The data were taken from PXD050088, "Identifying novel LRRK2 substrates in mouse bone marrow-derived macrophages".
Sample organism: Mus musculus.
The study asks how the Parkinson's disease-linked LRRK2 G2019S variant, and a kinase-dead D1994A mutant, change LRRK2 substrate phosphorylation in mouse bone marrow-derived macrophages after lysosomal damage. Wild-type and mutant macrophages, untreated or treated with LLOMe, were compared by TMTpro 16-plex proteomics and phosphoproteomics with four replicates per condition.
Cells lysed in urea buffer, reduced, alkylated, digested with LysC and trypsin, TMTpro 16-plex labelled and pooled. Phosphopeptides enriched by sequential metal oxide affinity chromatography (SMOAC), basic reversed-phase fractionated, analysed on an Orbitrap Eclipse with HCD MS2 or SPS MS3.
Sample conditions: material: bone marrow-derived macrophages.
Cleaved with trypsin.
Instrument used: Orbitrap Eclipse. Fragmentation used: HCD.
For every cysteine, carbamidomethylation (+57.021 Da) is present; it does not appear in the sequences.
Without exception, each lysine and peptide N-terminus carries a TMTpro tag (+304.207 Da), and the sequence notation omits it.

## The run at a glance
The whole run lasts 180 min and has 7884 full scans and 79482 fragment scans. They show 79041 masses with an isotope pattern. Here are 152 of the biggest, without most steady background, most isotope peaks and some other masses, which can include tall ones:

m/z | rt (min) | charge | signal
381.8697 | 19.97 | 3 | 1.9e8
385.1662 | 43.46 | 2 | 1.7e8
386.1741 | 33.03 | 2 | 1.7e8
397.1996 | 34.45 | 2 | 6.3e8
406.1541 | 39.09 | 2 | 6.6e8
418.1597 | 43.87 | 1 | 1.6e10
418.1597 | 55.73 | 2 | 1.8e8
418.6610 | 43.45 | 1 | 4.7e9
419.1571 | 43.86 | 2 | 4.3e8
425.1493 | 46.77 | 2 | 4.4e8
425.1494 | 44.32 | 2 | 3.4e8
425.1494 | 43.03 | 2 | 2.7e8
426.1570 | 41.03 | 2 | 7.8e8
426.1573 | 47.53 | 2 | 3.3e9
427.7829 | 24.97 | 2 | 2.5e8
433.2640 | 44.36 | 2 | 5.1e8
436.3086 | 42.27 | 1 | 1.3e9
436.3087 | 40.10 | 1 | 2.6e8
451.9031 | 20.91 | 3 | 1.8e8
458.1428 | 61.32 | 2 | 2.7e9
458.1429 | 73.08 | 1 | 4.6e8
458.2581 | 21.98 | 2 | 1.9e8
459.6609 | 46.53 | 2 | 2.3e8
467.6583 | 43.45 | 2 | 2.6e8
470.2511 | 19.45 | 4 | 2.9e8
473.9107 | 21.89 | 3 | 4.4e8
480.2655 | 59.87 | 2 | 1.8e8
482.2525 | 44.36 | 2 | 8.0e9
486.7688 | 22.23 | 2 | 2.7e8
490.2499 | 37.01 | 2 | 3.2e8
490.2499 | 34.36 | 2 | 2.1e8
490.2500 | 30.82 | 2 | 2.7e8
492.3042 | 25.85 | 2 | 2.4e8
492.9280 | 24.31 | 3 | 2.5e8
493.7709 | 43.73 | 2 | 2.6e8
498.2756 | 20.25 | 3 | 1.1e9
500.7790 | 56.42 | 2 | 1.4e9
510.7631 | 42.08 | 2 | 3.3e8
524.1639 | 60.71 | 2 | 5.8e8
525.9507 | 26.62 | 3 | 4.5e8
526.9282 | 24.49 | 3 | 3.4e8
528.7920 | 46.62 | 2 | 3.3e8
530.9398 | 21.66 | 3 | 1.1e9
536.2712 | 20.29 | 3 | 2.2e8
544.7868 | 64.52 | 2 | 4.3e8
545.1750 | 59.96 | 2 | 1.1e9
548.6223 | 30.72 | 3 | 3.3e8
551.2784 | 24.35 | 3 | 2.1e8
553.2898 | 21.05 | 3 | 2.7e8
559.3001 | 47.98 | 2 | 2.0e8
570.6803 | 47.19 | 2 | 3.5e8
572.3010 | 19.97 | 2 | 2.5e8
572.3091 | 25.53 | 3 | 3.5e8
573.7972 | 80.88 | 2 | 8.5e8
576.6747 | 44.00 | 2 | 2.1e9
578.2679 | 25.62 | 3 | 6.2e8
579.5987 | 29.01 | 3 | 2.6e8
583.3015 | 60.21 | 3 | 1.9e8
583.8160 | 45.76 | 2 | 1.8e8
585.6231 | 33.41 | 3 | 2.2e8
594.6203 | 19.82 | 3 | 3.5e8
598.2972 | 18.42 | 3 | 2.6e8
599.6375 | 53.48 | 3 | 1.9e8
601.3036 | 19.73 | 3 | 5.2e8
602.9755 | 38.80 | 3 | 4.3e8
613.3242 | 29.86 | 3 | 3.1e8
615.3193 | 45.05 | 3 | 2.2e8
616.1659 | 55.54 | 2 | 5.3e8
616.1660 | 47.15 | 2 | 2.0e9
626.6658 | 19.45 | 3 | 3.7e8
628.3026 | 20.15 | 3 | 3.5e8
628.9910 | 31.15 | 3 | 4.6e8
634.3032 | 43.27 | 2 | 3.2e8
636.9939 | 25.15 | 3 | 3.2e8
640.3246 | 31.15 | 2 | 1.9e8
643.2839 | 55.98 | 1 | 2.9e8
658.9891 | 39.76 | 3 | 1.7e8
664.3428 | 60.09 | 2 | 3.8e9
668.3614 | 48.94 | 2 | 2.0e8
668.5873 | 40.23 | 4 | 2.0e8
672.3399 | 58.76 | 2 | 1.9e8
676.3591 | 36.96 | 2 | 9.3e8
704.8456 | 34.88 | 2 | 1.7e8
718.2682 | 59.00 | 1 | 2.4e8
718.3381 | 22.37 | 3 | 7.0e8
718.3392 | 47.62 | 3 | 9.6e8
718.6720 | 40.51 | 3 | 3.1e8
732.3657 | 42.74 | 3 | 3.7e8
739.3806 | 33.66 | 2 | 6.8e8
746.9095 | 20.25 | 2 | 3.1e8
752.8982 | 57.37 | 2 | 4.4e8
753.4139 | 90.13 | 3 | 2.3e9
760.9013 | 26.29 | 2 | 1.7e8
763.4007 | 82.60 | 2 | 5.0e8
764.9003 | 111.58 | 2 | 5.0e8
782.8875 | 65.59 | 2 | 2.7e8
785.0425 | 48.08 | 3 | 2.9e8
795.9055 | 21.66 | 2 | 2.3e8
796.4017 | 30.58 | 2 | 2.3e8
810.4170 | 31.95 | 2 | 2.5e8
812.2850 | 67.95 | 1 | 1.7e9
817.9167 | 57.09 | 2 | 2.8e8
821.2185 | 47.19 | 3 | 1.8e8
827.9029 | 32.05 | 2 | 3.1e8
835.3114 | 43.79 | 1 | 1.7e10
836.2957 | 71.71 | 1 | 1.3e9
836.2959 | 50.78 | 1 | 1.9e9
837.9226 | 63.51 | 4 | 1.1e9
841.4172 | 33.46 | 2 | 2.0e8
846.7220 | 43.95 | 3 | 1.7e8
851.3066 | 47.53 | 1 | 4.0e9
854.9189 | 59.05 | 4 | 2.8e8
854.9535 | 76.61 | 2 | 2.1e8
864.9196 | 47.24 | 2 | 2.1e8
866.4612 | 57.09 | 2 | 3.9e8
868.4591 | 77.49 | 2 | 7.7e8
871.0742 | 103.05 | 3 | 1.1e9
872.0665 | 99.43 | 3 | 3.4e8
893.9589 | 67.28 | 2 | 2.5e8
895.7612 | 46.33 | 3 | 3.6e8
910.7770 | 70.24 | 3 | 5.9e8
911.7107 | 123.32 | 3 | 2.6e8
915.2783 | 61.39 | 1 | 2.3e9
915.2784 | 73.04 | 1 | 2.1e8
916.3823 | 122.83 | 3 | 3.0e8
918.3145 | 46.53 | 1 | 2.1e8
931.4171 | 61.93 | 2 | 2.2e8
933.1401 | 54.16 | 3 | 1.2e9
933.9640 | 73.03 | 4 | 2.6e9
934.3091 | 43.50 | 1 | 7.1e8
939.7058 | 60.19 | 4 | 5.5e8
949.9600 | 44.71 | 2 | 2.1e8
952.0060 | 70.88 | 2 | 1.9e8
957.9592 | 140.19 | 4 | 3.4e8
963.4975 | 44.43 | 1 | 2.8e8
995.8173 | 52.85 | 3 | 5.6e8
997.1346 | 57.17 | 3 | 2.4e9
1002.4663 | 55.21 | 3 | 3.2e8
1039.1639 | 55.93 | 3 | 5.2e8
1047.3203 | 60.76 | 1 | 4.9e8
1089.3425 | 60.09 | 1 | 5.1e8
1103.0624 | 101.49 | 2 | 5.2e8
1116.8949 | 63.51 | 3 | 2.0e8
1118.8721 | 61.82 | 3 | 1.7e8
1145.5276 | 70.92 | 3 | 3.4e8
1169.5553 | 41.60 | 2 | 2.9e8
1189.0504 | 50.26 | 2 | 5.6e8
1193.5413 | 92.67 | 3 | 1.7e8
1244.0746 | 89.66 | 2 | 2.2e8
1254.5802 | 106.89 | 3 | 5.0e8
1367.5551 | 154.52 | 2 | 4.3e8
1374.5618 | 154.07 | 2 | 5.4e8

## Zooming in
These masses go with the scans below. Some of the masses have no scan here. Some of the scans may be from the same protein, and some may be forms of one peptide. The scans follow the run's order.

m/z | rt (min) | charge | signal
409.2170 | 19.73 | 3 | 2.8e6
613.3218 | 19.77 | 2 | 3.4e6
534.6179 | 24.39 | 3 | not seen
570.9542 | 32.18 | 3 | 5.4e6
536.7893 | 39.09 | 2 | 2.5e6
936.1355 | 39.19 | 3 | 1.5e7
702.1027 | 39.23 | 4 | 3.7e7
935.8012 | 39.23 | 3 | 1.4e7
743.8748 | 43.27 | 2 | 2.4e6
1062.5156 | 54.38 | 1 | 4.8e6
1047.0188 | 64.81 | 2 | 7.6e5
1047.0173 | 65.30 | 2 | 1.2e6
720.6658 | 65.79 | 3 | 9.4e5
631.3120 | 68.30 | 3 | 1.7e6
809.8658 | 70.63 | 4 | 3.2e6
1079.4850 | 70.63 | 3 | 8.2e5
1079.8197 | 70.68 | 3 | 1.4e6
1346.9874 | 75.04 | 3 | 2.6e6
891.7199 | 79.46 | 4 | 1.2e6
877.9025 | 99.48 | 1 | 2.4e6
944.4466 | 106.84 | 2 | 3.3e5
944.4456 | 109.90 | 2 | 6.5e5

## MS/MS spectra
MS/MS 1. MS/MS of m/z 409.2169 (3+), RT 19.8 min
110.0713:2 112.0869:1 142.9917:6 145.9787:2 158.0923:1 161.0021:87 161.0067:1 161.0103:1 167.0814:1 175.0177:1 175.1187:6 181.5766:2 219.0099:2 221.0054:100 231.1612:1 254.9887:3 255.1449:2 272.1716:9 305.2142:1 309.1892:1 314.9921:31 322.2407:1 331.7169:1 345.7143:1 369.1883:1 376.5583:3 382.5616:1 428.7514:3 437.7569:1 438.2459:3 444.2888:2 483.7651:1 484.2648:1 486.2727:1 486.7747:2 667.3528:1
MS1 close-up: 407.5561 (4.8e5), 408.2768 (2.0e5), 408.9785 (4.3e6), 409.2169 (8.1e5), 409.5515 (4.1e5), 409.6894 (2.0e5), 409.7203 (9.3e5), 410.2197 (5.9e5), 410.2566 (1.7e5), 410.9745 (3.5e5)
Top hit: RQTPS[+79.9663]PR (confidence 0.90)
Annotation: 112.0869 = Imm-R-NH3, 158.0923 = y_1-NH3, 175.1187 = y_1, 231.1612 = b_1++, 255.1449 = y_2-NH3, 272.1716 = y_2, 305.2142 = tag ion, 345.7143 = b_3++, 376.5583 = p-H3PO4+++, 428.7514 = b_5-H3PO4++, 438.2459 = y_4-H3PO4, 667.3528 = y_6-H3PO4

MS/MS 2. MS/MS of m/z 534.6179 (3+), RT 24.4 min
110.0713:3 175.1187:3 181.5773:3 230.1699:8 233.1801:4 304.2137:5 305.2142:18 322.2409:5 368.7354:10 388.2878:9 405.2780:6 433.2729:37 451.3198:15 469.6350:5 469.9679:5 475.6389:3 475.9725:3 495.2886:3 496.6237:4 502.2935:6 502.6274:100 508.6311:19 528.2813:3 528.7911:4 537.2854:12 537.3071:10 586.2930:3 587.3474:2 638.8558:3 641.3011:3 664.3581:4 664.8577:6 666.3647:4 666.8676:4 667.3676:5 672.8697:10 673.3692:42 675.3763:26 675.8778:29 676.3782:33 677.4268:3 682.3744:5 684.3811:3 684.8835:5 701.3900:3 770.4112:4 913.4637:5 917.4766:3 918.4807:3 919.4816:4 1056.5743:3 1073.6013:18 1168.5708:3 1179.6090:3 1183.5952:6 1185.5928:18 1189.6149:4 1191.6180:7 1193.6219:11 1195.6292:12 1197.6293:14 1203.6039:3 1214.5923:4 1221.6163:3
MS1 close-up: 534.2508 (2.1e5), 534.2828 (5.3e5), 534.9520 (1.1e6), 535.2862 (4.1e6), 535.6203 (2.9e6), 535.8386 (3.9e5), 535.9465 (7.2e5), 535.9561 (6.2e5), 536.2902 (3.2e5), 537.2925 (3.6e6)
Top hit: unassigned

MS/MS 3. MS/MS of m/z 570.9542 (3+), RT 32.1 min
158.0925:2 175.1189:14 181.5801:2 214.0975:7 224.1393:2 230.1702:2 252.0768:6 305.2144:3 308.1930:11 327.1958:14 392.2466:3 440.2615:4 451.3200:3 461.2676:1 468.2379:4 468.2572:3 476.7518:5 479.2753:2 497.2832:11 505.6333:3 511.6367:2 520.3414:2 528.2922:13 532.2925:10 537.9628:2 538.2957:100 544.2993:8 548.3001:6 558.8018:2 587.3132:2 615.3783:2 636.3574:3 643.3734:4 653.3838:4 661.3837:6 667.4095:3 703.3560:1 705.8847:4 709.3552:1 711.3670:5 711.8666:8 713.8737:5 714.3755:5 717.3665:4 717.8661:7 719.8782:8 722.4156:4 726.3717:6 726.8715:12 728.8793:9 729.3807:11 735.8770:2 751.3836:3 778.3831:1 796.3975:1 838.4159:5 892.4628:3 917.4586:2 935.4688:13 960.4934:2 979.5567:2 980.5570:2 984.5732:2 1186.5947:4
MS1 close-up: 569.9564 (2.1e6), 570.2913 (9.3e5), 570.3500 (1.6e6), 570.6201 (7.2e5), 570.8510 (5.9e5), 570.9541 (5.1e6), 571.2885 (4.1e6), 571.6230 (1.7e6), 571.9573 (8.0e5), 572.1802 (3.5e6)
Top hit: SSS[+79.9663]LPSDRGPPAR (confidence 0.60); alternatively SS[+79.9663]SLPSDRGPPAR (confidence 0.35)
Annotation (first sequence): 158.0925 = y_1-NH3, 175.1189 = y_1, 305.2144 = tag ion, 327.1958 = y_6++, 392.2466 = b_1, 440.2615 = y_4, 461.2676 = b_2-H2O, 468.2379 = y_9-NH3++, 476.7518 = y_9++, 479.2753 = b_2, 497.2832 = y_5, 538.2957 = p-H3PO4+++, 548.3001 = b_3-H3PO4, 558.8018 = b_8-H3PO4++, 587.3132 = b_9-H3PO4++, 636.3574 = y_6-NH3, 653.3838 = y_6, 661.3837 = b_4-H3PO4, 719.8782 = b_12-H3PO4++, 751.3836 = y_7-NH3, 935.4688 = y_9-NH3, 960.4934 = b_7-H3PO4

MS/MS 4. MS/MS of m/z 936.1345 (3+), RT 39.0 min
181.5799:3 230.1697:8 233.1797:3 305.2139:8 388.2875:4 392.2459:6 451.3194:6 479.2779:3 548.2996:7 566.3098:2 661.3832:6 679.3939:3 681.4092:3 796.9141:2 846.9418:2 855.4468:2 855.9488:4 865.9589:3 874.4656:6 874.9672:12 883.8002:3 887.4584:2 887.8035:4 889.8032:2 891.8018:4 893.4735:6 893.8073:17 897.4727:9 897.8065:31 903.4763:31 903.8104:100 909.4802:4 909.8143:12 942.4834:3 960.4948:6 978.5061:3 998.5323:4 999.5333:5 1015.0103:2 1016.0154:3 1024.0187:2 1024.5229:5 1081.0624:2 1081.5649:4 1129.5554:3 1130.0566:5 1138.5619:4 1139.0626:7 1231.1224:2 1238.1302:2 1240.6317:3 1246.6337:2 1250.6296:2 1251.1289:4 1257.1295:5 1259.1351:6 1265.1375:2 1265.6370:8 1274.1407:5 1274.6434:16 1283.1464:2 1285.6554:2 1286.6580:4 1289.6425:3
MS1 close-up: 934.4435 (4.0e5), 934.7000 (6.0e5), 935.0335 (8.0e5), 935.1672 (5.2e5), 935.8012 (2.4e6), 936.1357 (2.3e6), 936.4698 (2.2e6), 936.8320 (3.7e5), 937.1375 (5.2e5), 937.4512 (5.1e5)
Top hit: SSSLPS[+79.9663]DRGPPARDSTETEK at M+1 (confidence 0.85)
Annotation: 305.2139 = tag ion, 392.2459 = b_1, 451.3194 = y_1, 479.2779 = b_2, 548.2996 = b_3-H2O, 566.3098 = b_3, 661.3832 = b_4-H2O, 679.3939 = b_4, 681.4092 = y_3, 855.4468 = b_14-H3PO4++, 855.9488 = b_14-H3PO4++ isotope, 865.9589 = y_13-NH3++, 874.4656 = y_13++, 874.9672 = y_13++ isotope, 960.4948 = b_7-H3PO4, 998.5323 = y_6, 999.5333 = y_6 isotope, 1015.0103 = y_16-H3PO4++

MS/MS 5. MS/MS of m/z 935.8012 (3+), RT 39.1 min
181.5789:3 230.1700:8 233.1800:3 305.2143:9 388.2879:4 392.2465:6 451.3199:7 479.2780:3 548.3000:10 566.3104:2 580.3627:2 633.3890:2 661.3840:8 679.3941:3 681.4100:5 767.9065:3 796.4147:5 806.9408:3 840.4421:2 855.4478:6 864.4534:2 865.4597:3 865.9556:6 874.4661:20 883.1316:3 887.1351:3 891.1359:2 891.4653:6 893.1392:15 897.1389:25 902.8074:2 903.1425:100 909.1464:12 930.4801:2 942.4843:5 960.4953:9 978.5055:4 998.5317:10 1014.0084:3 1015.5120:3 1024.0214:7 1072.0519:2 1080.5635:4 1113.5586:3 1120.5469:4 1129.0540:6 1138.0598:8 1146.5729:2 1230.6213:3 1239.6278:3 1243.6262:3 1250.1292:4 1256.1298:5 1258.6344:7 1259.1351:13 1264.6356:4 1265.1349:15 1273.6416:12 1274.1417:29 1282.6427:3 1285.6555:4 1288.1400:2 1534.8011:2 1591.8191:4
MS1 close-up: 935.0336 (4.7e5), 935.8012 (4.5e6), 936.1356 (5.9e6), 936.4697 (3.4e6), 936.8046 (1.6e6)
Top hit: SSSLPS[+79.9663]DRGPPARDSTETEK (confidence 0.60); alternatively SSS[+79.9663]LPSDRGPPARDSTETEK (confidence 0.40)
Annotation (first sequence): 305.2143 = tag ion, 392.2465 = b_1, 451.3199 = y_1, 479.2780 = b_2, 548.3000 = b_3-H2O, 566.3104 = b_3, 580.3627 = y_2, 661.3840 = b_4-H2O, 679.3941 = b_4, 681.4100 = y_3, 767.9065 = y_11++, 796.4147 = y_12++, 855.4478 = b_14-H3PO4++, 865.4597 = y_13-H2O++, 865.9556 = y_13-NH3++, 874.4661 = y_13++, 903.1425 = p-H3PO4+++, 960.4953 = b_7-H3PO4, 998.5317 = y_6, 1014.0084 = b_17-H3PO4++, 1113.5586 = y_7, 1120.5469 = y_17++, 1129.0540 = b_19-H3PO4++, 1534.8011 = y_11, 1591.8191 = y_12

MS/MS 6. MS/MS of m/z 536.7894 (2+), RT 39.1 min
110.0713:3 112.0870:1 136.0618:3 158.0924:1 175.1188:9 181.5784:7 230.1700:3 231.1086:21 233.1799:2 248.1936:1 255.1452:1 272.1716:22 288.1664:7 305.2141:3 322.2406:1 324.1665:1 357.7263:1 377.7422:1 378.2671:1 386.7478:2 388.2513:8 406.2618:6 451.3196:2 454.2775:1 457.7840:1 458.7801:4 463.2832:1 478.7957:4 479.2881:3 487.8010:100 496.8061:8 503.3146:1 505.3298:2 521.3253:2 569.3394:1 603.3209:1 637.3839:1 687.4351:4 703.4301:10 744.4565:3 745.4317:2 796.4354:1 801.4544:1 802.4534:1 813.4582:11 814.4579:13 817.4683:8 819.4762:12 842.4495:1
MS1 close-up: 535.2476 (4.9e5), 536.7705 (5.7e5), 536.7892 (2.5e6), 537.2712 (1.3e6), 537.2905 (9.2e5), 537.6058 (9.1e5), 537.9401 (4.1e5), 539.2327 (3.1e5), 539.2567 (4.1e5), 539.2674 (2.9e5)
Top hit: no reliable match

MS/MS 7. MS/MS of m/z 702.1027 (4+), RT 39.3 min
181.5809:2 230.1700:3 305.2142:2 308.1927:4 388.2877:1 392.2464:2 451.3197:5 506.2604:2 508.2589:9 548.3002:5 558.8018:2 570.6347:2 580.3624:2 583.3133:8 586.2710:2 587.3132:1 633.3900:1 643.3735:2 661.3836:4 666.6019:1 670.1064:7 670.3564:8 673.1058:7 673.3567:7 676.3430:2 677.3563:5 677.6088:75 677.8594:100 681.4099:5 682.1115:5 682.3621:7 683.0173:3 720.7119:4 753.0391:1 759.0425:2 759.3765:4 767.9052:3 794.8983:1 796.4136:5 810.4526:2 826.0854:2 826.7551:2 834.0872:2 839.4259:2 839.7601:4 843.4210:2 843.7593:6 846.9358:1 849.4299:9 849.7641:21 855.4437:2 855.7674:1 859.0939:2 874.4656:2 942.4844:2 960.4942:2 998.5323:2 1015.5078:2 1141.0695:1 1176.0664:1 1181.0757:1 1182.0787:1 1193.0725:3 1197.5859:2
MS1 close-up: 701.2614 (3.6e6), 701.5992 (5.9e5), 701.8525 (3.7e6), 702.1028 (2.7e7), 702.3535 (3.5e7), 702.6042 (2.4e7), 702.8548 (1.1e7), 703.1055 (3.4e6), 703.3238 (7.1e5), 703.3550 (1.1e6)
Top hit: SSS[+79.9663]LPSDRGPPARDSTETEK (confidence 0.50); alternatively SS[+79.9663]SLPSDRGPPARDSTETEK (confidence 0.40); alternatively SSSLPS[+79.9663]DRGPPARDSTETEK (confidence 0.05)
Annotation (first sequence): 305.2142 = tag ion, 392.2464 = b_1, 451.3197 = y_1, 548.3002 = b_3-H3PO4, 558.8018 = b_8-H3PO4++, 580.3624 = y_2, 583.3133 = y_13+++, 587.3132 = b_9-H3PO4++, 661.3836 = b_4-H3PO4, 677.6088 = p-H3PO4++++, 677.8594 = p-H3PO4++++ isotope, 681.4099 = y_3, 683.0173 = y_16+++, 720.7119 = y_17+++, 767.9052 = y_11++, 796.4136 = y_12++, 810.4526 = y_4, 855.4437 = b_14-H3PO4++, 874.4656 = y_13++, 960.4942 = b_7-H3PO4, 998.5323 = y_6, 1015.5078 = y_16-NH3++

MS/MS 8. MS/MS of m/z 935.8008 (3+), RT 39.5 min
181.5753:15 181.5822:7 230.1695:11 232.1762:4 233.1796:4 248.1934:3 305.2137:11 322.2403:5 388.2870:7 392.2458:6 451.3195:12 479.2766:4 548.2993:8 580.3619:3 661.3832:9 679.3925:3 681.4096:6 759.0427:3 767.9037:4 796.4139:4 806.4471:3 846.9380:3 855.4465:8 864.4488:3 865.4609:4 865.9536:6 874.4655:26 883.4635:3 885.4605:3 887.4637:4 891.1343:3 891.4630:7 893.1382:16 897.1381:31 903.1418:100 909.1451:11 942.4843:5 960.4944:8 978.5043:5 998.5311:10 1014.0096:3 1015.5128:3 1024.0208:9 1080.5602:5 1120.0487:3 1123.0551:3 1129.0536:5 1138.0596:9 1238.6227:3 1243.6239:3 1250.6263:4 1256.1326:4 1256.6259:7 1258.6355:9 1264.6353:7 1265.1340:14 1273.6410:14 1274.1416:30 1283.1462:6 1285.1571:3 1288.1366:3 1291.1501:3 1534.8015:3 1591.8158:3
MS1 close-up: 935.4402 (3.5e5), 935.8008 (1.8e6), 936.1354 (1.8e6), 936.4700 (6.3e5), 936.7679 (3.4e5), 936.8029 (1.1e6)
Top hit: SSS[+79.9663]LPSDRGPPARDSTETEK (confidence 0.95)
Annotation: 305.2137 = tag ion, 392.2458 = b_1, 451.3195 = y_1, 479.2766 = b_2, 548.2993 = b_3-H3PO4, 580.3619 = y_2, 661.3832 = b_4-H3PO4, 681.4096 = y_3, 767.9037 = y_11++, 796.4139 = y_12++, 855.4465 = b_14-H3PO4++, 865.4609 = y_13-H2O++, 865.9536 = y_13-NH3++, 874.4655 = y_13++, 903.1418 = p-H3PO4+++, 960.4944 = b_7-H3PO4, 998.5311 = y_6, 1014.0096 = b_17-H3PO4++, 1015.5128 = y_16-NH3++, 1024.0208 = y_16++, 1080.5602 = y_17++, 1129.0536 = b_19-H3PO4++, 1534.8015 = y_11, 1591.8158 = y_12

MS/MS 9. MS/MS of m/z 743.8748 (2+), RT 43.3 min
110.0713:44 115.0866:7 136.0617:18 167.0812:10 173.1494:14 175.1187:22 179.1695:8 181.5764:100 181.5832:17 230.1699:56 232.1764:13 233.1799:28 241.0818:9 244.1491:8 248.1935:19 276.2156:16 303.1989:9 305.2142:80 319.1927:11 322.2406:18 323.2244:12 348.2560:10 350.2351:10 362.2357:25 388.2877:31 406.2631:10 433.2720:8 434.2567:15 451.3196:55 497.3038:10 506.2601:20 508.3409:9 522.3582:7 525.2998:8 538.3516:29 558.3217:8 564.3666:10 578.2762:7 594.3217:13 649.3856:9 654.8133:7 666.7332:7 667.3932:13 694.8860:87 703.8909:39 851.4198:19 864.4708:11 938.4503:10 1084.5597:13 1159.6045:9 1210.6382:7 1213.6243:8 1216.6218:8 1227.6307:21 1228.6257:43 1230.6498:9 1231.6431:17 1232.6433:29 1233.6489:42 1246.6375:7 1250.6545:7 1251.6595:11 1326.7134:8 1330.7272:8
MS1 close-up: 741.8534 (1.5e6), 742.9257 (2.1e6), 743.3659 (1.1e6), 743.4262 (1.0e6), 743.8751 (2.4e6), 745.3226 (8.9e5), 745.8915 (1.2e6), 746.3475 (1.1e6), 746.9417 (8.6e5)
Top hit: GYS[+79.9663]QESK (confidence 0.99)
Annotation: 305.2142 = tag ion, 362.2357 = b_1, 451.3196 = y_1, 497.3038 = a_2, 525.2998 = b_2, 538.3516 = y_2, 594.3217 = b_3-H3PO4, 649.3856 = y_3-H2O, 667.3932 = y_3, 694.8860 = p-H3PO4++, 851.4198 = b_5-H3PO4, 864.4708 = y_5-H3PO4, 938.4503 = b_6-H3PO4

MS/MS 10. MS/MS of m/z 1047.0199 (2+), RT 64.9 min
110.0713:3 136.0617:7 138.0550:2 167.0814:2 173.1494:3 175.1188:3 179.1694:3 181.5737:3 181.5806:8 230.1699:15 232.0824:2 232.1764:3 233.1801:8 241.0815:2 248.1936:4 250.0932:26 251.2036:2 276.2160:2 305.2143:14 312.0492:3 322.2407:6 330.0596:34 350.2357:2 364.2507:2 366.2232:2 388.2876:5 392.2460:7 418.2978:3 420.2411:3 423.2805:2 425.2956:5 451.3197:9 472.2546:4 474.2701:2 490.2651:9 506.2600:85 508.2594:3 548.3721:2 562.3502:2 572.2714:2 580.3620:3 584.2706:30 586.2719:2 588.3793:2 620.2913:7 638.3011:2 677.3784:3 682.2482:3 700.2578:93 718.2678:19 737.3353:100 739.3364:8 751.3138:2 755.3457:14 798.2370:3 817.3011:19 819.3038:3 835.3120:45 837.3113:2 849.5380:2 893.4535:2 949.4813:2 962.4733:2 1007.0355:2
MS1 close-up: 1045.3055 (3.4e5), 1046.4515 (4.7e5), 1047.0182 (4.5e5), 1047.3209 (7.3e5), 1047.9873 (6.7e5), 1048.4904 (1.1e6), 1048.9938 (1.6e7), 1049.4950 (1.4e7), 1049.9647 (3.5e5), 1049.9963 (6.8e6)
Top hit: SPTS[+79.9663]PIQSTDDEK (confidence 0.60); alternatively SPT[+79.9663]SPIQSTDDEK (confidence 0.15); alternatively SPTSPIQST[+79.9663]DDEK (confidence 0.05)
Annotation (first sequence): 305.2143 = tag ion, 364.2507 = a_1, 392.2460 = b_1, 451.3197 = y_1, 562.3502 = a_3, 580.3620 = y_2, 677.3784 = y_3-H2O, 739.3364 = b_4-H2O, 893.4535 = y_5-H2O, 949.4813 = b_6-H2O

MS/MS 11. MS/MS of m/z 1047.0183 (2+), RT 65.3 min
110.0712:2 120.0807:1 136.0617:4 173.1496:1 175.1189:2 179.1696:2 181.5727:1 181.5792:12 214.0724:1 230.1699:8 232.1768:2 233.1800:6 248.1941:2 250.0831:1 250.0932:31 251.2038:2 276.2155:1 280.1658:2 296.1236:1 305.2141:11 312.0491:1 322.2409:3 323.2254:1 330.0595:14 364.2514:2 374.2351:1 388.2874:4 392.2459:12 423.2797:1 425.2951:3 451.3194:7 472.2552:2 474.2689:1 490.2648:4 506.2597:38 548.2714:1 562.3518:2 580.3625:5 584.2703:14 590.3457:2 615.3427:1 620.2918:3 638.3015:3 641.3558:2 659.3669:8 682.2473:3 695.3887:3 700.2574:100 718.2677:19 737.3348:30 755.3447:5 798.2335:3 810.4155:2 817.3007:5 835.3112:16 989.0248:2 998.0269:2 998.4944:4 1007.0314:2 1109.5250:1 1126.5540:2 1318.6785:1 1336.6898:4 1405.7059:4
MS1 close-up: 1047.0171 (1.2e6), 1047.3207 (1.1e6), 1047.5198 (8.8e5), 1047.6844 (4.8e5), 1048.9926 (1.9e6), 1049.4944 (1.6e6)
Top hit: SPTS[+79.9663]PIQSTDDEK (confidence 0.90)
Annotation: 305.2141 = tag ion, 364.2514 = a_1, 392.2459 = b_1, 451.3194 = y_1, 562.3518 = a_3, 580.3625 = y_2, 590.3457 = b_3, 659.3669 = b_4-H3PO4, 695.3887 = y_3, 810.4155 = y_4, 998.0269 = p-H3PO4++, 998.4944 = y_6, 1109.5250 = y_7-NH3, 1126.5540 = y_7, 1318.6785 = y_9-H2O, 1336.6898 = y_9, 1405.7059 = y_10-H3PO4

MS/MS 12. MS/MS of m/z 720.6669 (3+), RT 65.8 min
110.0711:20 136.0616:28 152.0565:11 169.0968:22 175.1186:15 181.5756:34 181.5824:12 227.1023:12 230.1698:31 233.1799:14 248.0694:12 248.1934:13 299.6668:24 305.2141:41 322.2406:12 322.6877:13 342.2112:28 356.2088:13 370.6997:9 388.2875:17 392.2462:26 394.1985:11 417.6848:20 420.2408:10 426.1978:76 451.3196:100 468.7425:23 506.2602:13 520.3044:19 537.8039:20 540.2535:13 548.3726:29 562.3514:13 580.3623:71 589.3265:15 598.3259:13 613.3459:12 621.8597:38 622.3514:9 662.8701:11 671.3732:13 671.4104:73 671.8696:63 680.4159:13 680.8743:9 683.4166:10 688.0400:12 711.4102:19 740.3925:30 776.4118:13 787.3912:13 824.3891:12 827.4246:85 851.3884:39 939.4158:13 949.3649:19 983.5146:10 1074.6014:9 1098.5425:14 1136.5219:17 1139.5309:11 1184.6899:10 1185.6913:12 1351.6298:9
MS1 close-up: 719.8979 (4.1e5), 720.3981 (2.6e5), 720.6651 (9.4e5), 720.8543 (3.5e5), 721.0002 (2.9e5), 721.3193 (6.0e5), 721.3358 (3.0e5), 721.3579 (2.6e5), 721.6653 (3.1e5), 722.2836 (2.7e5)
Top hit: SQS[+79.9663]M[+15.9949]DIDGVSCEK (confidence 0.99)
Annotation: 305.2141 = tag ion, 370.6997 = y_3++, 392.2462 = b_1, 451.3196 = y_1, 520.3044 = b_2, 562.3514 = y_2-H2O, 580.3623 = y_2, 589.3265 = b_3-H3PO4, 740.3925 = y_3, 827.4246 = y_4, 851.3884 = b_5-H3PO4, 949.3649 = b_5, 983.5146 = y_6, 1098.5425 = y_7, 1136.5219 = b_8-H3PO4

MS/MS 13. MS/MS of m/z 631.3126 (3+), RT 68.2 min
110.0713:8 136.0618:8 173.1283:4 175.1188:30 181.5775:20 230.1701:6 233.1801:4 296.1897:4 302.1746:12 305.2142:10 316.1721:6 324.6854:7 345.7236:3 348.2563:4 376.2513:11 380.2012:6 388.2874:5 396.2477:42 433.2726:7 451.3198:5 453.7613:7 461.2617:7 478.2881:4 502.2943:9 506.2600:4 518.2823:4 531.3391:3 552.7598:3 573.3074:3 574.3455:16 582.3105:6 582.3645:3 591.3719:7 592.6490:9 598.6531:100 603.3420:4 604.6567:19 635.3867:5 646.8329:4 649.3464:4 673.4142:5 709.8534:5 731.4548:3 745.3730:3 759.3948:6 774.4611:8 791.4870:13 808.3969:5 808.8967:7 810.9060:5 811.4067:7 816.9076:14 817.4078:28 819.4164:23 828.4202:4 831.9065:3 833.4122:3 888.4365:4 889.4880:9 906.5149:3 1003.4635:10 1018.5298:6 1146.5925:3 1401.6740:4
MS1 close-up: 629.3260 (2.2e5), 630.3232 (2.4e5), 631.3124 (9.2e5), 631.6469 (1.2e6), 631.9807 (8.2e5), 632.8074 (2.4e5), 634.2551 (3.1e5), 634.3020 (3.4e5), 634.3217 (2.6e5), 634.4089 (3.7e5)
Top hit: AGS[+79.9663]EQEDTVLFRR (confidence 0.99)
Annotation: 175.1188 = y_1, 296.1897 = y_4++, 305.2142 = tag ion, 345.7236 = y_5++, 348.2563 = a_1, 376.2513 = b_1, 396.2477 = y_6++, 433.2726 = b_2, 453.7613 = y_7++, 461.2617 = y_3-NH3, 478.2881 = y_3, 502.2943 = b_3-H3PO4, 518.2823 = y_8++, 573.3074 = y_9-H2O++, 574.3455 = y_4-NH3, 582.3105 = y_9++, 591.3719 = y_4, 598.6531 = p-H3PO4+++, 646.8329 = y_10++, 673.4142 = y_5-NH3, 709.8534 = y_12-H3PO4++, 759.3948 = b_5-H3PO4, 774.4611 = y_6-NH3, 791.4870 = y_6, 888.4365 = b_6-H3PO4, 889.4880 = y_7-NH3, 906.5149 = y_7, 1003.4635 = b_7-H3PO4, 1018.5298 = y_8-NH3, 1146.5925 = y_9-NH3

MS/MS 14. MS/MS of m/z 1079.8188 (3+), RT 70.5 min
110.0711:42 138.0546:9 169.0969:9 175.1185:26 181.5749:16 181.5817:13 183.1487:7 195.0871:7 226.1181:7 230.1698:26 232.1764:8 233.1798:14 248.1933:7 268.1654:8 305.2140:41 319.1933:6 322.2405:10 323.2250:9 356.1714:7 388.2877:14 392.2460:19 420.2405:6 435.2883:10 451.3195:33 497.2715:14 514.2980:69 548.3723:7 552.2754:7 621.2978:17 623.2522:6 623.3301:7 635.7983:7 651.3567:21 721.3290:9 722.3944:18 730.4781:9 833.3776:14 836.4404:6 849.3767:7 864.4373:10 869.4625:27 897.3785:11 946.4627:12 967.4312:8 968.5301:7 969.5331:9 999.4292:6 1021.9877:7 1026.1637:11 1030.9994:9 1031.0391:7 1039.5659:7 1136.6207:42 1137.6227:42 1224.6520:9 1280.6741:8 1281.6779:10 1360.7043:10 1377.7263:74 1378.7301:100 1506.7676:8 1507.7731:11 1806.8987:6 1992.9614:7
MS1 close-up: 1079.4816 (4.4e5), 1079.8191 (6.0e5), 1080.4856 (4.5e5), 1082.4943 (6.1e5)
Top hit: SCS[+79.9663]M[+15.9949]ELHGEGNQEPGSPAVFAHPLER at M+1 (confidence 0.95)
Annotation: 110.0711 = Imm-H, 169.0969 = int. PA, 175.1185 = y_1, 195.0871 = int. HG, 268.1654 = int. PAV, 305.2140 = tag ion, 356.1714 = int. FAH, 392.2460 = b_1, 497.2715 = y_4-NH3, 514.2980 = y_4, 552.2754 = b_2, 621.2978 = b_3-H3PO4, 623.2522 = b_7++, 623.3301 = int. PAVFAH, 651.3567 = y_5, 722.3944 = y_6, 869.4625 = y_7, 897.3785 = b_5-H3PO4, 968.5301 = y_8, 969.5331 = y_8 isotope, 1039.5659 = y_9, 1136.6207 = y_10, 1137.6227 = y_10 isotope, 1280.6741 = y_12, 1281.6779 = y_12 isotope, 1360.7043 = y_13-NH3, 1377.7263 = y_13, 1378.7301 = y_13 isotope, 1506.7676 = y_14, 1507.7731 = y_14 isotope

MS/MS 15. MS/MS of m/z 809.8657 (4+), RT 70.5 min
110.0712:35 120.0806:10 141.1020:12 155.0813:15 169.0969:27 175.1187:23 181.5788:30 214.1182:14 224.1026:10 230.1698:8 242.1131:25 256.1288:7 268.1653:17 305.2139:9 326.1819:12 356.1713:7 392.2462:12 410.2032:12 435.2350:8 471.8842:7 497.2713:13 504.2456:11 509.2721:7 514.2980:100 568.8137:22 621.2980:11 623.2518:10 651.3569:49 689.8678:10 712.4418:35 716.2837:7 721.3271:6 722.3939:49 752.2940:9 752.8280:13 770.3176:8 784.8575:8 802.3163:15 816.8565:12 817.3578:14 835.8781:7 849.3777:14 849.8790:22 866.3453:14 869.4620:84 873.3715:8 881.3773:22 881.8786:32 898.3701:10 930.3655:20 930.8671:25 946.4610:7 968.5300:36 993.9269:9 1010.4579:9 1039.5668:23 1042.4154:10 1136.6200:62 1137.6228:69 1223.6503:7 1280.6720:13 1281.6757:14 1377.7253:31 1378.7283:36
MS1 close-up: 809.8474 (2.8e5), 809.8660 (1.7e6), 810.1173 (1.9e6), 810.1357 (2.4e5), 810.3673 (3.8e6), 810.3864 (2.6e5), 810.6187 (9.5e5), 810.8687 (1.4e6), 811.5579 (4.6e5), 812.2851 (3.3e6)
Top hit: SCS[+79.9663]M[+15.9949]ELHGEGNQEPGSPAVFAHPLER (confidence 0.90); alternatively S[+79.9663]CSM[+15.9949]ELHGEGNQEPGSPAVFAHPLER (confidence 0.05)
Annotation (first sequence): 110.0712 = Imm-H, 120.0806 = Imm-F, 141.1020 = int. PA-CO, 155.0813 = int. PG, 169.0969 = int. PA, 175.1187 = y_1, 224.1026 = int. PGS-H2O, 242.1131 = int. PGS, 256.1288 = int. SPA, 268.1653 = int. PAV, 305.2139 = tag ion, 326.1819 = y_5++, 356.1713 = int. FAH, 392.2462 = b_1, 410.2032 = int. PGSPA, 435.2350 = y_7++, 497.2713 = y_4-NH3, 509.2721 = int. PGSPAV, 514.2980 = y_4, 568.8137 = y_10++, 621.2980 = b_3-H3PO4, 623.2518 = b_7++, 651.3569 = y_5, 716.2837 = b_9++, 722.3939 = y_6, 752.8280 = b_11-H3PO4++, 802.3163 = b_4-CH4SO, 816.8565 = b_12-H3PO4++, 817.3578 = b_12-H3PO4++ isotope, 869.4620 = y_7, 881.3773 = b_13-H3PO4++, 881.8786 = b_13-H3PO4++ isotope, 930.3655 = b_13++, 930.8671 = b_13++ isotope, 968.5300 = y_8, 1010.4579 = b_6-H3PO4, 1039.5668 = y_9, 1136.6200 = y_10, 1137.6228 = y_10 isotope, 1223.6503 = y_11, 1280.6720 = y_12, 1281.6757 = y_12 isotope, 1377.7253 = y_13, 1378.7283 = y_13 isotope

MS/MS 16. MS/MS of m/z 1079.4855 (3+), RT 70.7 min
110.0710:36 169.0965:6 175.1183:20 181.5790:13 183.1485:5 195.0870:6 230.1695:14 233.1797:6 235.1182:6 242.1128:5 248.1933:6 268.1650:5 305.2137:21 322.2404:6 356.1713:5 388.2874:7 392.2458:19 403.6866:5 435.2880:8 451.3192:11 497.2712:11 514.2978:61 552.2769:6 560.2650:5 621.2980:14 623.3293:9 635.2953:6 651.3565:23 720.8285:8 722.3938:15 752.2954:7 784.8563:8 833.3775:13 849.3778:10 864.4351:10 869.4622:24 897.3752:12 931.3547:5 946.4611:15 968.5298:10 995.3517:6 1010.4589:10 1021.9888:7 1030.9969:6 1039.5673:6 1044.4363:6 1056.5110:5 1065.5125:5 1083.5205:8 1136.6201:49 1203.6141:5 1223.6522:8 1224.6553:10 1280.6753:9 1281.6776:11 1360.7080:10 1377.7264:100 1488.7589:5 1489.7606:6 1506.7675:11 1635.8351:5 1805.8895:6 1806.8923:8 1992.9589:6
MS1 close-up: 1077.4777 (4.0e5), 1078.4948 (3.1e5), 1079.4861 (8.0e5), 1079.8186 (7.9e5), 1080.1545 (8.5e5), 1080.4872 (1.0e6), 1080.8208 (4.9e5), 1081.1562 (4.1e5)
Same neutral mass as scan 15, at another charge and at about the same time. The peaks in common include that scan's y_6, y_7, y_8, y_9, y_10, y_11, y_12 and y_13.
Top hit: SCS[+79.9663]M[+15.9949]ELHGEGNQEPGSPAVFAHPLER (confidence 0.99)
Annotation: 110.0710 = Imm-H, 169.0965 = int. PA, 175.1183 = y_1, 195.0870 = int. HG, 235.1182 = int. HP, 242.1128 = int. PGS, 268.1650 = int. PAV, 305.2137 = tag ion, 356.1713 = int. FAH, 392.2458 = b_1, 497.2712 = y_4-NH3, 514.2978 = y_4, 552.2769 = b_2, 621.2980 = b_3-H3PO4, 623.3293 = int. PAVFAH, 651.3565 = y_5, 722.3938 = y_6, 869.4622 = y_7, 897.3752 = b_5-H3PO4, 931.3547 = b_5-CH4SO, 968.5298 = y_8, 995.3517 = b_5, 1010.4589 = b_6-H3PO4, 1039.5673 = y_9, 1044.4363 = b_6-CH4SO, 1136.6201 = y_10, 1223.6522 = y_11, 1224.6553 = y_11 isotope, 1280.6753 = y_12, 1281.6776 = y_12 isotope, 1360.7080 = y_13-NH3, 1377.7264 = y_13, 1488.7589 = y_14-H2O, 1489.7606 = y_14-H2O isotope, 1506.7675 = y_14, 1805.8895 = y_17, 1806.8923 = y_17 isotope

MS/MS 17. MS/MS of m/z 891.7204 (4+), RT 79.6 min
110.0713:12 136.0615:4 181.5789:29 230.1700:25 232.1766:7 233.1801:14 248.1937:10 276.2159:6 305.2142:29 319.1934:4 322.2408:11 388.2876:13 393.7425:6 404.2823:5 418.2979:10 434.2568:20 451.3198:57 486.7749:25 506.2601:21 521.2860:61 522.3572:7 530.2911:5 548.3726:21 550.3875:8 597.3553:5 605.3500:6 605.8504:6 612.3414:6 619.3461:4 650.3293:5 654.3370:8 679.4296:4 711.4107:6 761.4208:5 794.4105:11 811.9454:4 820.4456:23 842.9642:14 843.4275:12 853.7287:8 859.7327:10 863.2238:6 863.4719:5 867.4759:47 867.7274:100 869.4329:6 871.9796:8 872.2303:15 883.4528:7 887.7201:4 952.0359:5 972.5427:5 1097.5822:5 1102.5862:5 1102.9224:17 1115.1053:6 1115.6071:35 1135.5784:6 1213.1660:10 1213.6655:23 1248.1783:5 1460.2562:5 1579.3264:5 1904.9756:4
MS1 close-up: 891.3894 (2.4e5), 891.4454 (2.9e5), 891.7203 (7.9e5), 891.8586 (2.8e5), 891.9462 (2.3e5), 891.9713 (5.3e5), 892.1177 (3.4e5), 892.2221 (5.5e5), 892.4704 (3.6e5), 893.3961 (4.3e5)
Top hit: EPVRADS[+79.9663]PVPTEQLPRTELEQQEVK (confidence 0.90)
Annotation: 305.2142 = tag ion, 393.7425 = b_4++, 434.2568 = b_1, 451.3198 = y_1, 486.7749 = b_6++, 521.2860 = b_7-H3PO4++, 550.3875 = y_2, 619.3461 = b_9-H3PO4++, 679.4296 = y_3, 972.5427 = b_6, 1115.1053 = y_16++, 1213.1660 = y_18++, 1213.6655 = y_18++ isotope

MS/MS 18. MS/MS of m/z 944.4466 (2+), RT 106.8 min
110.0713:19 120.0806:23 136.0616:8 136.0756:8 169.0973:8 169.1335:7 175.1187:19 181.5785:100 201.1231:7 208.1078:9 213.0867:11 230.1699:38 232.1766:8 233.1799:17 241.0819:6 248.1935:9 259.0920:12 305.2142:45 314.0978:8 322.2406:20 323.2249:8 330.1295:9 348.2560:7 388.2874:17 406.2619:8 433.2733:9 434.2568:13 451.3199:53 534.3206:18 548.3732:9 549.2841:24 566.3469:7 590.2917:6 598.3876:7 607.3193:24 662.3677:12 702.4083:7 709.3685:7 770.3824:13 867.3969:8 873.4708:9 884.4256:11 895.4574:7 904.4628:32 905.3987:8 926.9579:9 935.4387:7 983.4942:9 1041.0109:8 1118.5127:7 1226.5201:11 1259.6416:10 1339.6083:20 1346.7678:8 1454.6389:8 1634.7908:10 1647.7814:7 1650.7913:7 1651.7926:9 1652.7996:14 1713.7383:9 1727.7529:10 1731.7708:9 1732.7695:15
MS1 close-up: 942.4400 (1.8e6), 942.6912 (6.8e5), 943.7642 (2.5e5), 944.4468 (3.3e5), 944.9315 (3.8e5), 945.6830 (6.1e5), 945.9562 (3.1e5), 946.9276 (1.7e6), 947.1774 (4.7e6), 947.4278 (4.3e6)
Top hit: EDIY[+79.9663]VNYPTFSR (confidence 0.99)
Annotation: 120.0806 = Imm-F, 136.0756 = Imm-Y, 175.1187 = y_1, 305.2142 = tag ion, 406.2619 = a_1, 434.2568 = b_1, 549.2841 = b_2, 590.2917 = y_5-NH3, 607.3193 = y_5, 662.3677 = b_3, 770.3824 = y_6, 867.3969 = y_7-NH3, 884.4256 = y_7, 895.4574 = p-H3PO4++, 905.3987 = b_4, 935.4387 = p-H2O++, 983.4942 = y_8, 1118.5127 = b_6, 1226.5201 = y_9, 1339.6083 = y_10, 1454.6389 = y_11

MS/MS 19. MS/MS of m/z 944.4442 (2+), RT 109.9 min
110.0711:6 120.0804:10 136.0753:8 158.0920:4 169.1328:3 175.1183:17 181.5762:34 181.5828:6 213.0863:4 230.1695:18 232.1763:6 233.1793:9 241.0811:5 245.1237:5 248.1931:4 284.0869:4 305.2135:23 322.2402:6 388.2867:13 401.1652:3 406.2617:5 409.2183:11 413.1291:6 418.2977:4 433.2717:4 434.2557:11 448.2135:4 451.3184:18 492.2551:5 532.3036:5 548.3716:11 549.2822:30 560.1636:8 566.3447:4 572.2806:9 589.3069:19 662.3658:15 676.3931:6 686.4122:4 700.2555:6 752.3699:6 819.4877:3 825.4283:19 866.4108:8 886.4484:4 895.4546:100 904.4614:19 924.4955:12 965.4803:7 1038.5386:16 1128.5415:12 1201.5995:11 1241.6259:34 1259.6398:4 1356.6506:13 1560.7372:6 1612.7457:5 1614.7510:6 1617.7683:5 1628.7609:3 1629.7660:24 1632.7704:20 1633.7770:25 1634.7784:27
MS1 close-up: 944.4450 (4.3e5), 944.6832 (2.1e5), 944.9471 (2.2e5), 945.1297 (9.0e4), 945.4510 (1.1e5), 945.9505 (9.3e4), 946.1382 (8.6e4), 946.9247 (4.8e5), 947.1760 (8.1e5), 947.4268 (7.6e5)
The same precursor as scan 18, but 3 min later. A modification may sit on another residue here, which would move the fragments between the two sites. Shared peaks include that scan's b_1, b_2, b_3 and y_1.
Top hit: EDIYVNYPT[+79.9663]FSR (confidence 0.98)
Annotation: 120.0804 = Imm-F, 136.0753 = Imm-Y, 158.0920 = y_1-NH3, 175.1183 = y_1, 245.1237 = y_2-NH3, 305.2135 = tag ion, 406.2617 = a_1, 409.2183 = y_3, 434.2557 = b_1, 492.2551 = y_4-H3PO4, 549.2822 = b_2, 589.3069 = y_5-H3PO4, 662.3658 = b_3, 752.3699 = y_6-H3PO4, 825.4283 = b_4, 866.4108 = y_7-H3PO4, 895.4546 = p-H3PO4++, 924.4955 = b_5, 965.4803 = y_8-H3PO4, 1038.5386 = b_6, 1128.5415 = y_9-H3PO4, 1201.5995 = b_7, 1241.6259 = y_10-H3PO4, 1356.6506 = y_11-H3PO4

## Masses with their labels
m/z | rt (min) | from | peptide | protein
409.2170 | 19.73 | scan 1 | RQTPS[+79.9663]PR | Gse1
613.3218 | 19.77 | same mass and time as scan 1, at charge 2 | RQTPS[+79.9663]PR | Gse1
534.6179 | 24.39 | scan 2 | unknown | -
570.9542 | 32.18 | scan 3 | SSS[+79.9663]LPSDRGPPAR (site uncertain) | Dennd4c
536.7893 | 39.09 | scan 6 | unknown | -
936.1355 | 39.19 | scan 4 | SSSLPS[+79.9663]DRGPPARDSTETEK at M+1 | Dennd4c
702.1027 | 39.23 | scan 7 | SSS[+79.9663]LPSDRGPPARDSTETEK (site uncertain) | Dennd4c
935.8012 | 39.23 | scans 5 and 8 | SSS[+79.9663]LPSDRGPPARDSTETEK | Dennd4c
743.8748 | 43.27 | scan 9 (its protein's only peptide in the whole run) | GYS[+79.9663]QESK | Grsf1 (rests on one peptide)
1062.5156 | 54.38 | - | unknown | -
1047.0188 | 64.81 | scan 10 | SPTS[+79.9663]PIQSTDDEK (site uncertain) | Cd226
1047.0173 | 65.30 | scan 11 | SPTS[+79.9663]PIQSTDDEK | Cd226
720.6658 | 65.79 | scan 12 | SQS[+79.9663]M[+15.9949]DIDGVSCEK | Ube4b
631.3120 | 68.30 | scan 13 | AGS[+79.9663]EQEDTVLFRR | Smn1
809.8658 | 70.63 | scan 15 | SCS[+79.9663]M[+15.9949]ELHGEGNQEPGSPAVFAHPLER (site uncertain) | Dennd4c
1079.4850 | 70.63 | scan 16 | SCS[+79.9663]M[+15.9949]ELHGEGNQEPGSPAVFAHPLER | Dennd4c
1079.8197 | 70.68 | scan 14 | SCS[+79.9663]M[+15.9949]ELHGEGNQEPGSPAVFAHPLER at M+1 | Dennd4c
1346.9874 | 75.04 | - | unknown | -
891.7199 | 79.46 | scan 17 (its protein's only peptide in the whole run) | EPVRADS[+79.9663]PVPTEQLPRTELEQQEVK | Med26 (rests on one peptide)
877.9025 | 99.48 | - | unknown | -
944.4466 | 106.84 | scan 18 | EDIY[+79.9663]VNYPTFSR | Cd226
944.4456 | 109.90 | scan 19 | EDIYVNYPT[+79.9663]FSR | Cd226

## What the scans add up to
- Scans 3, 4, 5, 7, 8, 14, 15 and 16: 3 peptides of DENN domain-containing protein 4C (Dennd4c, A6H8H2). These scans cover residues 1246-1291 of its 1906 residues.
- Scans 10, 11, 18 and 19: 2 peptides of CD226 antigen (Cd226, Q8K4F0). These scans cover residues 303-327 of its 333 residues.